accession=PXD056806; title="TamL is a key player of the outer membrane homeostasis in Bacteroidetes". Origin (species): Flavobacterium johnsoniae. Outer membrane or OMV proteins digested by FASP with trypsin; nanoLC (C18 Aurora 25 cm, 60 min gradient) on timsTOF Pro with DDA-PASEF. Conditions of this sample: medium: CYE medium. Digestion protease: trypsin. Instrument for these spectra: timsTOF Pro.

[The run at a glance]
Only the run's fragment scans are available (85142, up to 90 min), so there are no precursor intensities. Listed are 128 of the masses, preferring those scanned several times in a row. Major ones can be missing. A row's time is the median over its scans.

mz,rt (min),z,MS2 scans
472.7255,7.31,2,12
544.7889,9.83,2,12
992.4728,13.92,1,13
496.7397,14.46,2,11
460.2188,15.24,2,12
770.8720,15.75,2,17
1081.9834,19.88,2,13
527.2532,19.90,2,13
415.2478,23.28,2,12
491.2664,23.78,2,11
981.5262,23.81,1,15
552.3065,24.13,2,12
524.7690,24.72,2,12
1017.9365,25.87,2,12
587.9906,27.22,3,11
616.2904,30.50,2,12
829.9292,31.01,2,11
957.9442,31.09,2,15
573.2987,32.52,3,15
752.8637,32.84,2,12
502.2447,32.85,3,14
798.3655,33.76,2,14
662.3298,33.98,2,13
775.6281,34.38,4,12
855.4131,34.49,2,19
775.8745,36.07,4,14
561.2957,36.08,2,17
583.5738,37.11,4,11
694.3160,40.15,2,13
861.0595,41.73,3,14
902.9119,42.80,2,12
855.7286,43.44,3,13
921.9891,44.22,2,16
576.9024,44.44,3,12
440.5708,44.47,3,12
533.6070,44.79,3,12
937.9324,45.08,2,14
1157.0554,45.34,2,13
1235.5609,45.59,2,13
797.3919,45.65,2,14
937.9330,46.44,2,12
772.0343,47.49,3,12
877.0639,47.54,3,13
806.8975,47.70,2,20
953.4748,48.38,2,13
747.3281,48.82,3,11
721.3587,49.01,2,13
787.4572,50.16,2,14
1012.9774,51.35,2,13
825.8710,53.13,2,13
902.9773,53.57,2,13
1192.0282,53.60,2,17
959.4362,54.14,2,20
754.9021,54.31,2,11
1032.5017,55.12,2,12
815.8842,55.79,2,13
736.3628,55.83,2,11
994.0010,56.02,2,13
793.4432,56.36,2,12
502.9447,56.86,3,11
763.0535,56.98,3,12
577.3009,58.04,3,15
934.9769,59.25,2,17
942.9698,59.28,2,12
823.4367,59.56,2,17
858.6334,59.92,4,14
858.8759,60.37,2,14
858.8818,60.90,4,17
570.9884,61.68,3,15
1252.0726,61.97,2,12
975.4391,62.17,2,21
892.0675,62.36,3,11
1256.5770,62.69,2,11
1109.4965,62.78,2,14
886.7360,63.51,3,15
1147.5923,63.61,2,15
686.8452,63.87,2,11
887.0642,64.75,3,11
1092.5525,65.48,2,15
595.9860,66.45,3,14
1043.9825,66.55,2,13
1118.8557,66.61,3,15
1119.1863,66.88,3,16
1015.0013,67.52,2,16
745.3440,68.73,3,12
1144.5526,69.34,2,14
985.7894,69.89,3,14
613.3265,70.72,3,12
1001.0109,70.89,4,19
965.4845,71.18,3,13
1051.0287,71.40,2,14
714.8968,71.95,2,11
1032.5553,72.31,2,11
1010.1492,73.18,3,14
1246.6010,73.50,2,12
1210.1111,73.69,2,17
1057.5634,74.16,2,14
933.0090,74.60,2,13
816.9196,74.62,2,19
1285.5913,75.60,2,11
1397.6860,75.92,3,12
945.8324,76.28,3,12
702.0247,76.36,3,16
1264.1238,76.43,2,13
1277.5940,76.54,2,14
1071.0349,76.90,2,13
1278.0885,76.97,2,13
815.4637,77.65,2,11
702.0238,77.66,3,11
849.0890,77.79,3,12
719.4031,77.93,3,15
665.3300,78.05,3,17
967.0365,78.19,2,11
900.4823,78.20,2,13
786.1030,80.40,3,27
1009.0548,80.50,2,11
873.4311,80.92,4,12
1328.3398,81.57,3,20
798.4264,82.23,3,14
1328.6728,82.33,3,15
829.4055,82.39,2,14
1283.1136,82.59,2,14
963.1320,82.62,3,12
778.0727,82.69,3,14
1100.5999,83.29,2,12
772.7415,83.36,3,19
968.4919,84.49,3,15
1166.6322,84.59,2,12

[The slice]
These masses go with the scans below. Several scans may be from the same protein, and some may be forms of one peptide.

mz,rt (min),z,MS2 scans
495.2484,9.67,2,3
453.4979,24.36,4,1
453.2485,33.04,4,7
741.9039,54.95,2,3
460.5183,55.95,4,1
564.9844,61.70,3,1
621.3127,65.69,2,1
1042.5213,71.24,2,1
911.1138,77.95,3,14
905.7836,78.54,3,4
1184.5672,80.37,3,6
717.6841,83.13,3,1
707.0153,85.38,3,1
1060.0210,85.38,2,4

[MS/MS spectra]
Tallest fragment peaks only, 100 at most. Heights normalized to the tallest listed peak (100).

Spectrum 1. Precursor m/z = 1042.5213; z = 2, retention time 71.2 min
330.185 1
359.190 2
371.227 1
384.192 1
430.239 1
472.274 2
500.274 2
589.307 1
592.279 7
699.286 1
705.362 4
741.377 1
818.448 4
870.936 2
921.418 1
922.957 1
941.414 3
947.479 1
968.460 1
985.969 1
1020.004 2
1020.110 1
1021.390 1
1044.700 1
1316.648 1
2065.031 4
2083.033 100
Likeliest peptide: IETGVAN(-17.03)TGDPVEIIGMGAEK
Estimated confidence: doubtful
From: Elongation factor Tu (tuf, A5FIJ9), if the peptide is right
Ion assignments:
592.279 y6
705.362 y7
818.448 y8
941.414 b10
870.936 y18^2
500.274 b5
947.479 y9
985.969 y20^2

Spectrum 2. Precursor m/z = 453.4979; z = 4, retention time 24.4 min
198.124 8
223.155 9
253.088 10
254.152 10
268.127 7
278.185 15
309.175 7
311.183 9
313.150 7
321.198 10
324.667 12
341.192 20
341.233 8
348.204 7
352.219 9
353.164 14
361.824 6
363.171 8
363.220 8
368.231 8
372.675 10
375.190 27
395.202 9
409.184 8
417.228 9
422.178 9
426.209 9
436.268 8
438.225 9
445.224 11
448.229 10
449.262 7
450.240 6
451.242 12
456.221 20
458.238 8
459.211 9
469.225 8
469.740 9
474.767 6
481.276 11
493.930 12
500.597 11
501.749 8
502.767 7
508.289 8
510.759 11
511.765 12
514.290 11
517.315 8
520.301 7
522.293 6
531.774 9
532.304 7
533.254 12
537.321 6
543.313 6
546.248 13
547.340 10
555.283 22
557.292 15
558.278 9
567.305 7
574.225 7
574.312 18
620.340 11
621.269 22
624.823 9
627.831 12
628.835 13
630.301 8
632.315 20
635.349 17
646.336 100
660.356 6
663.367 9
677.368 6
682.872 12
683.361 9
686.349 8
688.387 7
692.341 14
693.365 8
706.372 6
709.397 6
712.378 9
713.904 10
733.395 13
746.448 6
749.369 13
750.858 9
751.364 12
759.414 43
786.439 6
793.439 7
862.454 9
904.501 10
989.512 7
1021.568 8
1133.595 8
Likeliest peptide: SKPHLNIGTIGHVDHGK with an M+1 precursor
Estimated confidence: fairly confident
From: Elongation factor Tu (tuf, A5FIJ9)
Ion assignments:
375.190 y7^2
555.283 y5
456.221 y4
341.192 y3
692.341 y6
749.369 y7
510.759 y10^2
862.454 y8
1133.595 y11
198.124 b2-H2O
567.305 y11^2
660.356 b6-NH3
522.293 b10-H2O^2
677.368 b6
450.240 b4
474.767 b9^2

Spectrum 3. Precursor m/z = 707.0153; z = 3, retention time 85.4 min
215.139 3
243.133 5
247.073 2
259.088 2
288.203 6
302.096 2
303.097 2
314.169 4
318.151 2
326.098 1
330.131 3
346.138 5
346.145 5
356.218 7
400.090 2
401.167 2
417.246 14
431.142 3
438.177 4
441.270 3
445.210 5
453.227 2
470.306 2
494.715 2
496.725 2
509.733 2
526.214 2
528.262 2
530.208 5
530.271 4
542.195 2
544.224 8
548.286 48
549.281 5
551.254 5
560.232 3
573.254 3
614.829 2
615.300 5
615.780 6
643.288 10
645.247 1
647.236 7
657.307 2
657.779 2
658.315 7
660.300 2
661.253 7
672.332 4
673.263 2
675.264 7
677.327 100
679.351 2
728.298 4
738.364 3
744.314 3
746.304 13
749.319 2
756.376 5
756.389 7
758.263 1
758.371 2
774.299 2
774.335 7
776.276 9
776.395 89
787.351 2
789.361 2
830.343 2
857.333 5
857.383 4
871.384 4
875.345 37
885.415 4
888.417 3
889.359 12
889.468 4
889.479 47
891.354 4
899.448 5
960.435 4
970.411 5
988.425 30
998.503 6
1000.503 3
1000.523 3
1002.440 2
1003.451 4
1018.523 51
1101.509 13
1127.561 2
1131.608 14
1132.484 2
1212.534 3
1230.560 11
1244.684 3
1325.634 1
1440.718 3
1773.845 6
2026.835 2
Likeliest peptide: VDMVDDAELLELVEMEIR
Estimated confidence: confident
From: Elongation factor Tu (tuf, A5FIJ9)
Ion assignments:
677.327 y5
776.395 y6
1018.523 y8
548.286 y4
889.479 y7
875.345 b8
988.425 b9
1131.608 y9
417.246 y3
746.304 b7
1101.509 b10
1230.560 b11
356.218 internal ELL
675.264 b6
288.203 y2
445.210 b4
857.333 b8-H2O
970.411 b9-H2O
346.145 b3
243.133 internal EL
530.271 y4-H2O
314.169 internal AEL
728.298 b7-H2O
960.435 a9
330.131 internal VDD
560.232 b5
1212.534 b11-H2O
431.142 internal DDAE
1244.684 y10
215.139 internal EL-CO
401.167 internal VDDA
318.151 a3
660.300 y5-NH3
247.073 internal DM
302.096 internal DDA
1325.634 b12-H2O

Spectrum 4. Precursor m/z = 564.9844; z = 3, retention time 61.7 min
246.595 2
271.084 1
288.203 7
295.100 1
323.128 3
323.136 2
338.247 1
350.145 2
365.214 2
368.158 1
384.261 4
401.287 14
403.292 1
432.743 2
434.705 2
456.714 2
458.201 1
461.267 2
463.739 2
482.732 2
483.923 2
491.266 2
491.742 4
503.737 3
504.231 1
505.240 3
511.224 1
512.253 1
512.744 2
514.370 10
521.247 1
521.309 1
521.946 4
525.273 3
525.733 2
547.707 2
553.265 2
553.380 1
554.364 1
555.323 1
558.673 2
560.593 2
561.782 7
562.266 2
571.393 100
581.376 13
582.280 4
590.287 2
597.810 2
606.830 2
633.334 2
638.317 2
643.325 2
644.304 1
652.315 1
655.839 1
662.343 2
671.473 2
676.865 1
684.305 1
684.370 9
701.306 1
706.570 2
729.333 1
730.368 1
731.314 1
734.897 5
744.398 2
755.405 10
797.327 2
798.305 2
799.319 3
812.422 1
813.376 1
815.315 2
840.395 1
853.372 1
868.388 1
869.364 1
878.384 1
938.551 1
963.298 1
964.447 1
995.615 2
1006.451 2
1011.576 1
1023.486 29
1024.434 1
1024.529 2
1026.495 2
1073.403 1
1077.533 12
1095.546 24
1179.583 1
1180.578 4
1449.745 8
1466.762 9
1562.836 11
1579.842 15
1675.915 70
Likeliest peptide: ILDRGEAGD(-18.01)NVGLLLR
Estimated confidence: fairly confident
From: Elongation factor Tu (tuf, A5FIJ9)
Ion assignments:
571.393 y5
1023.486 b10
1579.842 y15
401.287 y3
1562.836 y15-NH3
755.405 b7
514.370 y4
684.370 b6
1466.762 y14
1449.745 y14-NH3
561.782 b11^2
288.203 y2
384.261 y3-NH3
503.737 b10-NH3^2
1006.451 b10-NH3
590.287 b12^2
461.267 y9-NH3^2
638.317 b13-NH3^2
553.265 b11-NH3^2
432.743 y8-NH3^2
512.253 b10^2
812.422 b8
554.364 y5-NH3
1179.583 b12
938.551 y9
458.201 internal DRGE
368.158 internal GD(-18.01)NV
555.323 b5

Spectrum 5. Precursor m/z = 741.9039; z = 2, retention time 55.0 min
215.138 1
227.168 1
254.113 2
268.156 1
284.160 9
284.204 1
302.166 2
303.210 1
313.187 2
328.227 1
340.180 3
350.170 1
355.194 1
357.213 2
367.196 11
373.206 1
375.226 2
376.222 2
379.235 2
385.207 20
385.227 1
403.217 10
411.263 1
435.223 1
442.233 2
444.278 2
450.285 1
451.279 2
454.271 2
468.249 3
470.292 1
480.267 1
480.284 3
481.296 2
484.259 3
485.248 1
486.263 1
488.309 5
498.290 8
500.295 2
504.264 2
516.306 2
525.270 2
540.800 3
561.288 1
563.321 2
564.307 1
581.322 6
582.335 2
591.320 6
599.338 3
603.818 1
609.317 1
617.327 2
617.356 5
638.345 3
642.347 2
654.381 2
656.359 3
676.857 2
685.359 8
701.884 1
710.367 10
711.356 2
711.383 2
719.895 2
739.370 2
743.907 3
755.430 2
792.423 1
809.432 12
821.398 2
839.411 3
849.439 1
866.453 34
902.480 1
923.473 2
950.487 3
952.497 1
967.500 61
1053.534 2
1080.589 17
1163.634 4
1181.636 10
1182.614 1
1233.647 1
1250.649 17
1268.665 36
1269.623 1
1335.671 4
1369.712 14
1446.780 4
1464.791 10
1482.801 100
Likeliest peptide: LTSTITGVEMFRK
Estimated confidence: confident
From: Elongation factor Tu (tuf, A5FIJ9)
Ion assignments:
1482.801 parent
967.500 y8
1268.665 y11
866.453 y7
385.207 b4-H2O
1080.589 y9
1250.649 y11-H2O
1369.712 y12
809.432 y6
1181.636 y10
403.217 b4
710.367 y5
284.160 b3-H2O
498.290 b5-H2O
685.359 y12^2
581.322 y4
591.320 y10^2
488.309 a5
617.356 b6
1163.634 y10-H2O
599.338 b6-H2O
950.487 y8-NH3
656.359 b7-H2O
540.800 y9^2
484.259 y8^2
516.306 b5
302.166 b3
375.226 a4
676.857 y12-NH3^2
755.430 b8-H2O
215.138 b2
902.480 b9
373.206 internal TITG
849.439 y7-NH3
303.210 y2
450.285 y3

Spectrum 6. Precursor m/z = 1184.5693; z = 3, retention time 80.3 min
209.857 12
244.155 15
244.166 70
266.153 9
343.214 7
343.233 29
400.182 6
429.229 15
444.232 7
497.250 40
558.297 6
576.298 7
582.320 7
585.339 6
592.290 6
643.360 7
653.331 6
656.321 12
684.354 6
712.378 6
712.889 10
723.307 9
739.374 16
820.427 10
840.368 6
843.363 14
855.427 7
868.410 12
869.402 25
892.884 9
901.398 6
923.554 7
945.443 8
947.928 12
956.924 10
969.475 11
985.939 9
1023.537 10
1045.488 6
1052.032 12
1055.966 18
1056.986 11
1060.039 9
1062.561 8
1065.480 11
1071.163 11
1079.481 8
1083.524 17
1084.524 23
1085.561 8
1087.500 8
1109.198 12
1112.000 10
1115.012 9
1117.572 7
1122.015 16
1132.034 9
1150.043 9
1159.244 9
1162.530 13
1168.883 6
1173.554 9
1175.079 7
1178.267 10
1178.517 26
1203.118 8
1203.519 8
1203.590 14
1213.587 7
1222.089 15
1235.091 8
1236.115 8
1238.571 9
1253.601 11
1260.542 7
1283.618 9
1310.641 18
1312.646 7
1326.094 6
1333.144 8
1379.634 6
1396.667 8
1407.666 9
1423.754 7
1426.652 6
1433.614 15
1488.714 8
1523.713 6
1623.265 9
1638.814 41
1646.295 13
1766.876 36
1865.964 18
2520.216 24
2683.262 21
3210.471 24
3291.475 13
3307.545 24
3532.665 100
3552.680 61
Likeliest peptide: DLLSFYEYDGDN(+0.98)GPVVQGSALGGLNNDPNWVPK
Estimated confidence: leaning
Other contenders: DLLSFYEYDGDNGPVVQGSALGGLNNDPNWVPK with an M+1 precursor [doubtful]
The extra dalton could be deamidation or an isotope peak.
From: Elongation factor Tu (tuf, A5FIJ9)
Ion assignments (best match):
244.166 y2
1638.814 y16
497.250 internal PNWV
1766.876 y17
343.233 y3
3210.471 y30
1084.524 y9+i
1865.964 y18
1310.641 y12
1083.524 y9
739.374 b6
429.229 b4
1203.590 y24^2
3291.475 b31-NH3
868.410 b7
969.475 y8
1060.039 y21^2
1203.519 b10
1488.714 y28^2
1117.572 y22^2
1175.079 y23^2
576.298 b5
1423.754 y13
643.360 y5
855.427 y7
558.297 b5-H2O
712.378 y13^2

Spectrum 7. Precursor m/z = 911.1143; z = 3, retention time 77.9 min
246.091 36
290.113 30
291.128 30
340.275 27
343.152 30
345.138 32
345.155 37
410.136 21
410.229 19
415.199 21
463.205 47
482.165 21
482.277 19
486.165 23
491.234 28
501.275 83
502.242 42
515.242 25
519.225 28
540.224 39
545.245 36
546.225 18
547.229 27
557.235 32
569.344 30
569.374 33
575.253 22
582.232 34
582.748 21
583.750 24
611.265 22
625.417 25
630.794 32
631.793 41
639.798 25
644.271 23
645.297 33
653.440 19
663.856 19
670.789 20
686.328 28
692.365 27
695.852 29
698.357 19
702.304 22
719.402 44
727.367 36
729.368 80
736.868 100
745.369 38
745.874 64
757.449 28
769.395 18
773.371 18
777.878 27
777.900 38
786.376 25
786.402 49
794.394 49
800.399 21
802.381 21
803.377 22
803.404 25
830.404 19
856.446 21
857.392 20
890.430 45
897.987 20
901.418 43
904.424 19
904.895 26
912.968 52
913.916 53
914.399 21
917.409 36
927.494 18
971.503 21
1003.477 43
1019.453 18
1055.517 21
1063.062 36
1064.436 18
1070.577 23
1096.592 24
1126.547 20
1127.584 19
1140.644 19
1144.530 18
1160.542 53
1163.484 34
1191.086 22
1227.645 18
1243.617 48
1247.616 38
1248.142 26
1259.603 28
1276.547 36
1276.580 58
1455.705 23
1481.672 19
Likeliest peptide: NMVTGAAQM(+15.99)DGAILVVAATDGPMPQTR
Estimated confidence: leaning
Other contenders: NMVTGAAQMDGAILVVAATDGPM(+15.99)PQTR [doubtful]
Localization is not certain.
From: Elongation factor Tu (tuf, A5FIJ9)
Ion assignments (best match):
501.275 y4
729.368 y6
1276.580 b13
786.402 y7
1243.617 y12
901.418 y8
745.369 a8
345.155 b3
246.091 b2
1163.484 b12
645.297 b7
557.235 b6-NH3
1126.547 y11-H2O
773.371 b8
1144.530 y11

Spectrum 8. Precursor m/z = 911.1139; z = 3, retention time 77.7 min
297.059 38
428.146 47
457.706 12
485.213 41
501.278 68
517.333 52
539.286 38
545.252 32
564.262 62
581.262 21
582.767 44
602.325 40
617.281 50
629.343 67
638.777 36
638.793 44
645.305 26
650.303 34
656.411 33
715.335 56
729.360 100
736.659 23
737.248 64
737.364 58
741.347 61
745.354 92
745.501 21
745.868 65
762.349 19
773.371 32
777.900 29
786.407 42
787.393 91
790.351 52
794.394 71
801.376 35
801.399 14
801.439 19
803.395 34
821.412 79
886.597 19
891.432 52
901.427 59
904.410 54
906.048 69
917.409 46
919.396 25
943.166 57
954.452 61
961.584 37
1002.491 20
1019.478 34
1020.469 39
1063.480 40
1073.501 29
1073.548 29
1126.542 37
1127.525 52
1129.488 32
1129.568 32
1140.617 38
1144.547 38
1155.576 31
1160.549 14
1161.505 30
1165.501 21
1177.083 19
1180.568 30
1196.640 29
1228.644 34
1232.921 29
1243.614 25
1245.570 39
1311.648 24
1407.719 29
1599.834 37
Likeliest peptide: NMVTGAAQM(+15.99)DGAILVVAATDGPMPQTR
Estimated confidence: fairly confident
From: Elongation factor Tu (tuf, A5FIJ9)
Ion assignments:
729.360 y6
501.278 y4
564.262 y11-NH3^2
901.427 y8
1127.525 y11-NH3
786.407 y7
485.213 b5-H2O
1144.547 y11
1126.542 y11-H2O
773.371 b8
1073.501 y10
645.305 b7
1243.614 y12

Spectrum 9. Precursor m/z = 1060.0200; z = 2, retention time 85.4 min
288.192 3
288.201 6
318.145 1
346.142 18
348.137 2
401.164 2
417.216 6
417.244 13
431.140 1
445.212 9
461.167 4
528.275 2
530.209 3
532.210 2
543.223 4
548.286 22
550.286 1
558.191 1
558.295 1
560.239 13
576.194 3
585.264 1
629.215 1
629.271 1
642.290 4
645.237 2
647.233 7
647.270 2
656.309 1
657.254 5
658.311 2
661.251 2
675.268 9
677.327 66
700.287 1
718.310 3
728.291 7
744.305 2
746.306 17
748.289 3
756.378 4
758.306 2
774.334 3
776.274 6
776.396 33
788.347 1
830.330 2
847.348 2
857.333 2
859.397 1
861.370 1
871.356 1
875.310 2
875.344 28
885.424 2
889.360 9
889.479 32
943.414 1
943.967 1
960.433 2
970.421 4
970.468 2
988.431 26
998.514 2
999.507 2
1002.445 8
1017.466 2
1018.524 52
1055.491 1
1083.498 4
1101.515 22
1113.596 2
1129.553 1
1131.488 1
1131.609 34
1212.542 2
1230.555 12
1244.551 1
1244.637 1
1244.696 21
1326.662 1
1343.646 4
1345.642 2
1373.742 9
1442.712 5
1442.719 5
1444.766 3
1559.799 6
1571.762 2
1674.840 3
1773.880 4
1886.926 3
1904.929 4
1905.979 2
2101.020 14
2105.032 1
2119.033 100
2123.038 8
The same neutral mass as scan 3, at another charge and at about the same time. Recurring here: scan 3's y3, y4, y5, y6, y7, y8, y9 and y10.
Likeliest peptide: VDMVDDAELLELVEMEIR
Estimated confidence: confident
From: Elongation factor Tu (tuf, A5FIJ9)
Ion assignments:
2119.033 parent
677.327 y5
1018.524 y8
1131.609 y9
776.396 y6
889.479 y7
875.344 b8
988.431 b9
1101.515 b10
548.286 y4
1244.696 y10
346.142 b3
746.306 b7
560.239 b5
417.244 y3
1230.555 b11
1373.742 y11
445.212 b4
675.268 b6
728.291 b7-H2O
417.216 a4
288.201 y2
1559.799 y13
657.254 b6-H2O
1442.712 b13
1904.929 y16
970.421 b9-H2O
461.167 internal DMVD
1773.880 y15
1343.646 b12
1083.498 b10-H2O
1444.766 y12
718.310 a7
1674.840 y14
1886.926 y16-H2O
857.333 b8-H2O
960.433 a9
1571.762 b14
847.348 a8
1212.542 b11-H2O
401.164 internal VDDA
647.270 a6
1113.596 y9-H2O
318.145 a3
431.140 internal DDAE
943.967 y16-H2O^2

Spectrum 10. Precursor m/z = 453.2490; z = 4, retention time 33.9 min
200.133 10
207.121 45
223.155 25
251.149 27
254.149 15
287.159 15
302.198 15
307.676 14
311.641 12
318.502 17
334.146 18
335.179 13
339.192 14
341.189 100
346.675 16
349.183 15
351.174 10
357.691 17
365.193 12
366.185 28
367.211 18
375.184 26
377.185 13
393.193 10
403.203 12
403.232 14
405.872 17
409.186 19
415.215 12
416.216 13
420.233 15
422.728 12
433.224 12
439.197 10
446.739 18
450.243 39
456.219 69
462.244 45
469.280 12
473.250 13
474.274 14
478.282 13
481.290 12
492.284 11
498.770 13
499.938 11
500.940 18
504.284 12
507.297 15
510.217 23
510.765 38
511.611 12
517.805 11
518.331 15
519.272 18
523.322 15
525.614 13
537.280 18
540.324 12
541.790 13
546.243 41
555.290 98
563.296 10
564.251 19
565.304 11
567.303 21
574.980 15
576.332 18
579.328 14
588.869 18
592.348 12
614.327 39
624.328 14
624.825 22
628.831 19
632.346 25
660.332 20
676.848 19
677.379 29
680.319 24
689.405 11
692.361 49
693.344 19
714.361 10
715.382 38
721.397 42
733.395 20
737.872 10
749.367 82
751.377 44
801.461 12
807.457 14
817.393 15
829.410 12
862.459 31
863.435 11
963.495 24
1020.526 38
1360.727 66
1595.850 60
Likeliest peptide: SKPHLNIGTIGHVDHGK
Estimated confidence: confident
From: Elongation factor Tu (tuf, A5FIJ9)
Ion assignments:
341.189 y3
555.290 y5
749.367 y7
456.219 y4
1360.727 y13
462.244 internal PHLN
450.243 b4
1020.526 y10
510.765 y10^2
862.459 y8
677.379 b6
366.185 y7-H2O^2
375.184 y7^2
632.346 internal PHLNIG
963.495 y9
567.303 y11^2
537.280 y5-H2O
346.675 y6^2
574.980 y16^3
624.328 y12^2
339.192 b6^2
473.250 y9-H2O^2
422.728 y8-H2O^2
433.224 b4-NH3
365.193 internal HLN
499.938 y14^3
439.197 y4-NH3

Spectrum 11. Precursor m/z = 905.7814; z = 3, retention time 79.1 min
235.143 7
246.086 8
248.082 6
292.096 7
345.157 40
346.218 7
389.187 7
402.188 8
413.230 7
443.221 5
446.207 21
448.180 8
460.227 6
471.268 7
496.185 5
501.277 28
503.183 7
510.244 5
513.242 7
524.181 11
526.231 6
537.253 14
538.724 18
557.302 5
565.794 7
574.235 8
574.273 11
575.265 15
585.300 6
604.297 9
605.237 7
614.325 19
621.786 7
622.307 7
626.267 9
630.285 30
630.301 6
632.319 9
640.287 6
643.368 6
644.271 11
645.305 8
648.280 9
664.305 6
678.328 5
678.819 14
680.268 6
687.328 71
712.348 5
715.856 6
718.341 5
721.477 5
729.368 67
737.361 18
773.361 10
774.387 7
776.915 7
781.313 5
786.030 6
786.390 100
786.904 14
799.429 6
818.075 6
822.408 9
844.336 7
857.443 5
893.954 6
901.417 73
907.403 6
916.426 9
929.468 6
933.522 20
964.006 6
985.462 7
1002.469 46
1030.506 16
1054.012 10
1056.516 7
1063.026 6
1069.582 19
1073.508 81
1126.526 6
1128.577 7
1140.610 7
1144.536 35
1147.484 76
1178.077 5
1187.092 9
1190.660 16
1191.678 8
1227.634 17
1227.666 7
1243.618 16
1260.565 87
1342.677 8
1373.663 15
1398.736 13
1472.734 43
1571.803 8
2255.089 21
Relative to scan 8, this peptide measures about 16.00 Da lighter. Shared peaks include that scan's b8, y4, y6, y7, y8, y10, y11 and y12.
Likeliest peptide: NMVTGAAQMDGAILVVAATDGPMPQTR
Estimated confidence: confident
From: Elongation factor Tu (tuf, A5FIJ9)
Ion assignments:
786.390 y7
1260.565 b13
1073.508 y10
1147.484 b12
901.417 y8
729.368 y6
1002.469 y9
1472.734 b15
345.157 b3
1144.536 y11
501.277 y4
446.207 b4
1243.618 y12
1373.663 b14
537.253 y10^2
574.273 b6
773.361 b8
632.319 y5
1571.803 b16
645.305 b7
1342.677 y13
389.187 internal MVTG
622.307 y12^2
1063.026 y21-NH3^2
1126.526 y11-H2O
712.348 y6-NH3

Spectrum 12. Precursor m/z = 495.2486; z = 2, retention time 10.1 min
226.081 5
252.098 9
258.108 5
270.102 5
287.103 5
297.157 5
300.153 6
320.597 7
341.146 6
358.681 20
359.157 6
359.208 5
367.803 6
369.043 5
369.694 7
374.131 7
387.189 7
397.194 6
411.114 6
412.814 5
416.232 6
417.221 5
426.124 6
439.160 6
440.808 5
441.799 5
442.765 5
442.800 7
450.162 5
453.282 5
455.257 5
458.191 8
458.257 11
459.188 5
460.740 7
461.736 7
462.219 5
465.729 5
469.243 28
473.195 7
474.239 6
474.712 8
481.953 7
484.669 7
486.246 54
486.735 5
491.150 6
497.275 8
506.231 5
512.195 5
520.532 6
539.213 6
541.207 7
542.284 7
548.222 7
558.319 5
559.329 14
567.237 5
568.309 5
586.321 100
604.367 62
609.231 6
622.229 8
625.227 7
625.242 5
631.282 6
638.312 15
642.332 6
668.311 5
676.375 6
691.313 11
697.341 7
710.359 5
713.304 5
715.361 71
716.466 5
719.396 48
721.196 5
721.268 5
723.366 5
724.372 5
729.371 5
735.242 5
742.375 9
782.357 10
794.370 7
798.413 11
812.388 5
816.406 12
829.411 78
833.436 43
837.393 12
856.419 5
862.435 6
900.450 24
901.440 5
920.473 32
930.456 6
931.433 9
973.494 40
Likeliest peptide: no peptide assigned

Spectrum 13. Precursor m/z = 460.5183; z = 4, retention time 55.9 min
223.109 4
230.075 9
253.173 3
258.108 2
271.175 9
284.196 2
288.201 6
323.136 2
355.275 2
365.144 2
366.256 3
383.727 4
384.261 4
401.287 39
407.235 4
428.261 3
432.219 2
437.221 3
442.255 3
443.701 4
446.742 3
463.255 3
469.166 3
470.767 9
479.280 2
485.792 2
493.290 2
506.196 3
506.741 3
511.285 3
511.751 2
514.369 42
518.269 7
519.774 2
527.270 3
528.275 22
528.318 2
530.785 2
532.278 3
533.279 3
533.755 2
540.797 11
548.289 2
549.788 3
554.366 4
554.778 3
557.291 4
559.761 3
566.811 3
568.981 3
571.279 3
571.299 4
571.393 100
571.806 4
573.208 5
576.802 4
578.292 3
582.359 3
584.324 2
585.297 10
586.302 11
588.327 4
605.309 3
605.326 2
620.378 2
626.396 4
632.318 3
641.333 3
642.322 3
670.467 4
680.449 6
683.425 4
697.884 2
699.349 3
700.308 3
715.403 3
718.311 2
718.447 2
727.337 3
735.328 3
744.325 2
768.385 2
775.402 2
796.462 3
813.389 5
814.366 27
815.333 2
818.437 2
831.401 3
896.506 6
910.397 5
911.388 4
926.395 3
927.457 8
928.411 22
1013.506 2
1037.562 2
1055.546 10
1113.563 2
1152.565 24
Compared with scan 4, the neutral mass is about 146.11 Da heavier. Shared peaks include scan 4's y2, y3, y4 and y5. Moved by the same mass, divided by the ion's charge: that scan's b10^2 to 585.297 (b11^2 here).
Likeliest peptide: KILDRGEAGDNVGLLLR
Estimated confidence: confident
From: Elongation factor Tu (tuf, A5FIJ9)
Ion assignments:
571.393 y5
514.369 y4
401.287 y3
1152.565 b11-NH3
528.275 b10^2
585.297 b11^2
1055.546 b10
470.767 b9^2
230.075 internal DN
271.175 y2-NH3
288.201 y2
670.467 y6
554.366 y5-NH3
384.261 y3-NH3
683.425 b6
626.396 b5
442.255 b8^2
284.196 internal GLL
519.774 b10-NH3^2
258.108 internal GEA
355.275 b3

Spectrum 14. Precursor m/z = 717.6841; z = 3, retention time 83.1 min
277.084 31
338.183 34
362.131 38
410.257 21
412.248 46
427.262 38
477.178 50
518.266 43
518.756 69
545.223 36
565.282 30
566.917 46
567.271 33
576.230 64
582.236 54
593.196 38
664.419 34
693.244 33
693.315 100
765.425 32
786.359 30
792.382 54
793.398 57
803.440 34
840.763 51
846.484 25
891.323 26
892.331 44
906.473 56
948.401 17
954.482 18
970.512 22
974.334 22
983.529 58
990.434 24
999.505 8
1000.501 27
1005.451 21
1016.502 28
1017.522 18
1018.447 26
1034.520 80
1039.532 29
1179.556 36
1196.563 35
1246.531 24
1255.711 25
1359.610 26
Likeliest peptide: VDM(+15.99)VDDAELLELVEM(+15.99)EIR
Estimated confidence: fairly confident
From: Elongation factor Tu (tuf, A5FIJ9)
Ion assignments:
693.315 y5
1034.520 y8
576.230 b5
792.382 y6
362.131 b3
565.282 y9-H2O^2
1016.502 y8-H2O
891.323 b8
1359.610 b12
1246.531 b11
970.512 y8-CH4SO

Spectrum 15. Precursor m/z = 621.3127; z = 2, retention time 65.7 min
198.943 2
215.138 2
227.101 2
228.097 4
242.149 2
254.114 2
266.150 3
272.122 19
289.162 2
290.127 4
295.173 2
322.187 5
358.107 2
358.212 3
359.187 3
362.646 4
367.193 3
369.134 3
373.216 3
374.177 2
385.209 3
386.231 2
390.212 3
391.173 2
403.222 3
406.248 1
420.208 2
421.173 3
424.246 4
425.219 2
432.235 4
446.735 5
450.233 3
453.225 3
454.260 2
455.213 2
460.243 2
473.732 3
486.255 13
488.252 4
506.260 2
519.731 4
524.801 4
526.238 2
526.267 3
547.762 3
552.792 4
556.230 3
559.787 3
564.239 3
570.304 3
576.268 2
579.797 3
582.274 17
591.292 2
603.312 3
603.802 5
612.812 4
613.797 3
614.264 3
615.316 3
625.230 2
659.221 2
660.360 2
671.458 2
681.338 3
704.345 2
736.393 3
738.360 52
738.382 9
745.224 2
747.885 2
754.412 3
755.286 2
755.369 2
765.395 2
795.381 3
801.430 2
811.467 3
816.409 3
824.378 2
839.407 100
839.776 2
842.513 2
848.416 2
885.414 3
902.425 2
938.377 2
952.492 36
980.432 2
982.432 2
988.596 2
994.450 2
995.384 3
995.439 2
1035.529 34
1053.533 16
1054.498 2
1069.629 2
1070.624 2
Likeliest peptide: TSTITGVEMFR
Estimated confidence: confident
From: Elongation factor Tu (tuf, A5FIJ9)
Ion assignments:
839.407 y7
738.360 y6
952.492 y8
1035.529 y9-H2O
272.122 b3-H2O
582.274 y4
1053.533 y9
486.255 b5-H2O
322.187 y2
681.338 y5
453.225 y3
385.209 b4-H2O
403.222 b4
420.208 y7^2
215.138 internal TI
660.360 b7
902.425 b9-H2O

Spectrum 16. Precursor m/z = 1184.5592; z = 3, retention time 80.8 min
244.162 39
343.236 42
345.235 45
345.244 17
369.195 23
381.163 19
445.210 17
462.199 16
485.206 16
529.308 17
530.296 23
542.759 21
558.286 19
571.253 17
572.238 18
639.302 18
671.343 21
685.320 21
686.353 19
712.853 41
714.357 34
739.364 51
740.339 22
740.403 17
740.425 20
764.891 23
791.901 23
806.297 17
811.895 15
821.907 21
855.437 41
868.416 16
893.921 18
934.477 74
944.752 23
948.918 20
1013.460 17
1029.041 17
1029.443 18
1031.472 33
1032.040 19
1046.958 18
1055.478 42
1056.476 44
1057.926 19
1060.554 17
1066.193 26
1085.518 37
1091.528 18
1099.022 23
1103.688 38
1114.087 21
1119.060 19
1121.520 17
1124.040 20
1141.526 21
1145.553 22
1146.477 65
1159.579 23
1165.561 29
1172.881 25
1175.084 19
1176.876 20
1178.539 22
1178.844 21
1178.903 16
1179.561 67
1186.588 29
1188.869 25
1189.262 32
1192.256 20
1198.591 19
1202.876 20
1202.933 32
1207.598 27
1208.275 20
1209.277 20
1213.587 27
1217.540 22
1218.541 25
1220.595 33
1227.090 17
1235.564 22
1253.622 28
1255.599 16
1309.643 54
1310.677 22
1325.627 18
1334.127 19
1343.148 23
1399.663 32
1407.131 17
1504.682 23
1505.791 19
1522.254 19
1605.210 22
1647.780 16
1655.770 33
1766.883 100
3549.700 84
Likeliest peptide: DLLSFYEYDGDN(+0.98)GPVVQGSALGGLNNDPNWVPK
Estimated confidence: leaning
From: Elongation factor Tu (tuf, A5FIJ9), if the peptide is right
Ion assignments:
1766.883 y17
1179.561 y10-NH3
1146.477 b9
739.364 b6
343.236 y3
855.437 y7
244.162 y2
1031.472 b8
1253.622 y11
1178.539 parent-H2O^3
558.286 b5-H2O
1334.127 y26-NH3^2
1175.084 y23^2
740.403 y6
1407.131 y27^2
529.308 y4
1013.460 b8-H2O
868.416 b7
1178.903 parent-NH3^3

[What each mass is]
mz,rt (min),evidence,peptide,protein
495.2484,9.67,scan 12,unlabelled,-
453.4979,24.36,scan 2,SKPHLNIGTIGHVDHGK with an M+1 precursor,tuf
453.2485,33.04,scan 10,SKPHLNIGTIGHVDHGK,tuf
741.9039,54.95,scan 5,LTSTITGVEMFRK,tuf
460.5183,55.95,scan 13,KILDRGEAGDNVGLLLR,tuf
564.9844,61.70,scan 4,ILDRGEAGD(-18.01)NVGLLLR,tuf
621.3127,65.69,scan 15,TSTITGVEMFR,tuf
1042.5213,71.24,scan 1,IETGVAN(-17.03)TGDPVEIIGMGAEK (only a guess),"tuf, if the peptide is right"
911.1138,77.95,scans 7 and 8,NMVTGAAQM(+15.99)DGAILVVAATDGPMPQTR,tuf
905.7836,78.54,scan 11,NMVTGAAQMDGAILVVAATDGPMPQTR,tuf
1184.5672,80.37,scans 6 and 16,DLLSFYEYDGDN(+0.98)GPVVQGSALGGLNNDPNWVPK (uncertain),"tuf, if the peptide is right"
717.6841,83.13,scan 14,VDM(+15.99)VDDAELLELVEM(+15.99)EIR,tuf
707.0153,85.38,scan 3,VDMVDDAELLELVEMEIR,tuf
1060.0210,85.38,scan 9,VDMVDDAELLELVEMEIR,tuf

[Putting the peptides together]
- Scans 2, 3, 4, 5, 6, 7, 8, 9, 10, 11, 13, 14 and 15: 8 peptides of Elongation factor Tu (tuf, A5FIJ9). These scans cover residues 9-25, 91-117, 138-188 and 253-281 of its 395 residues. Scans 1 and 16 may belong here too.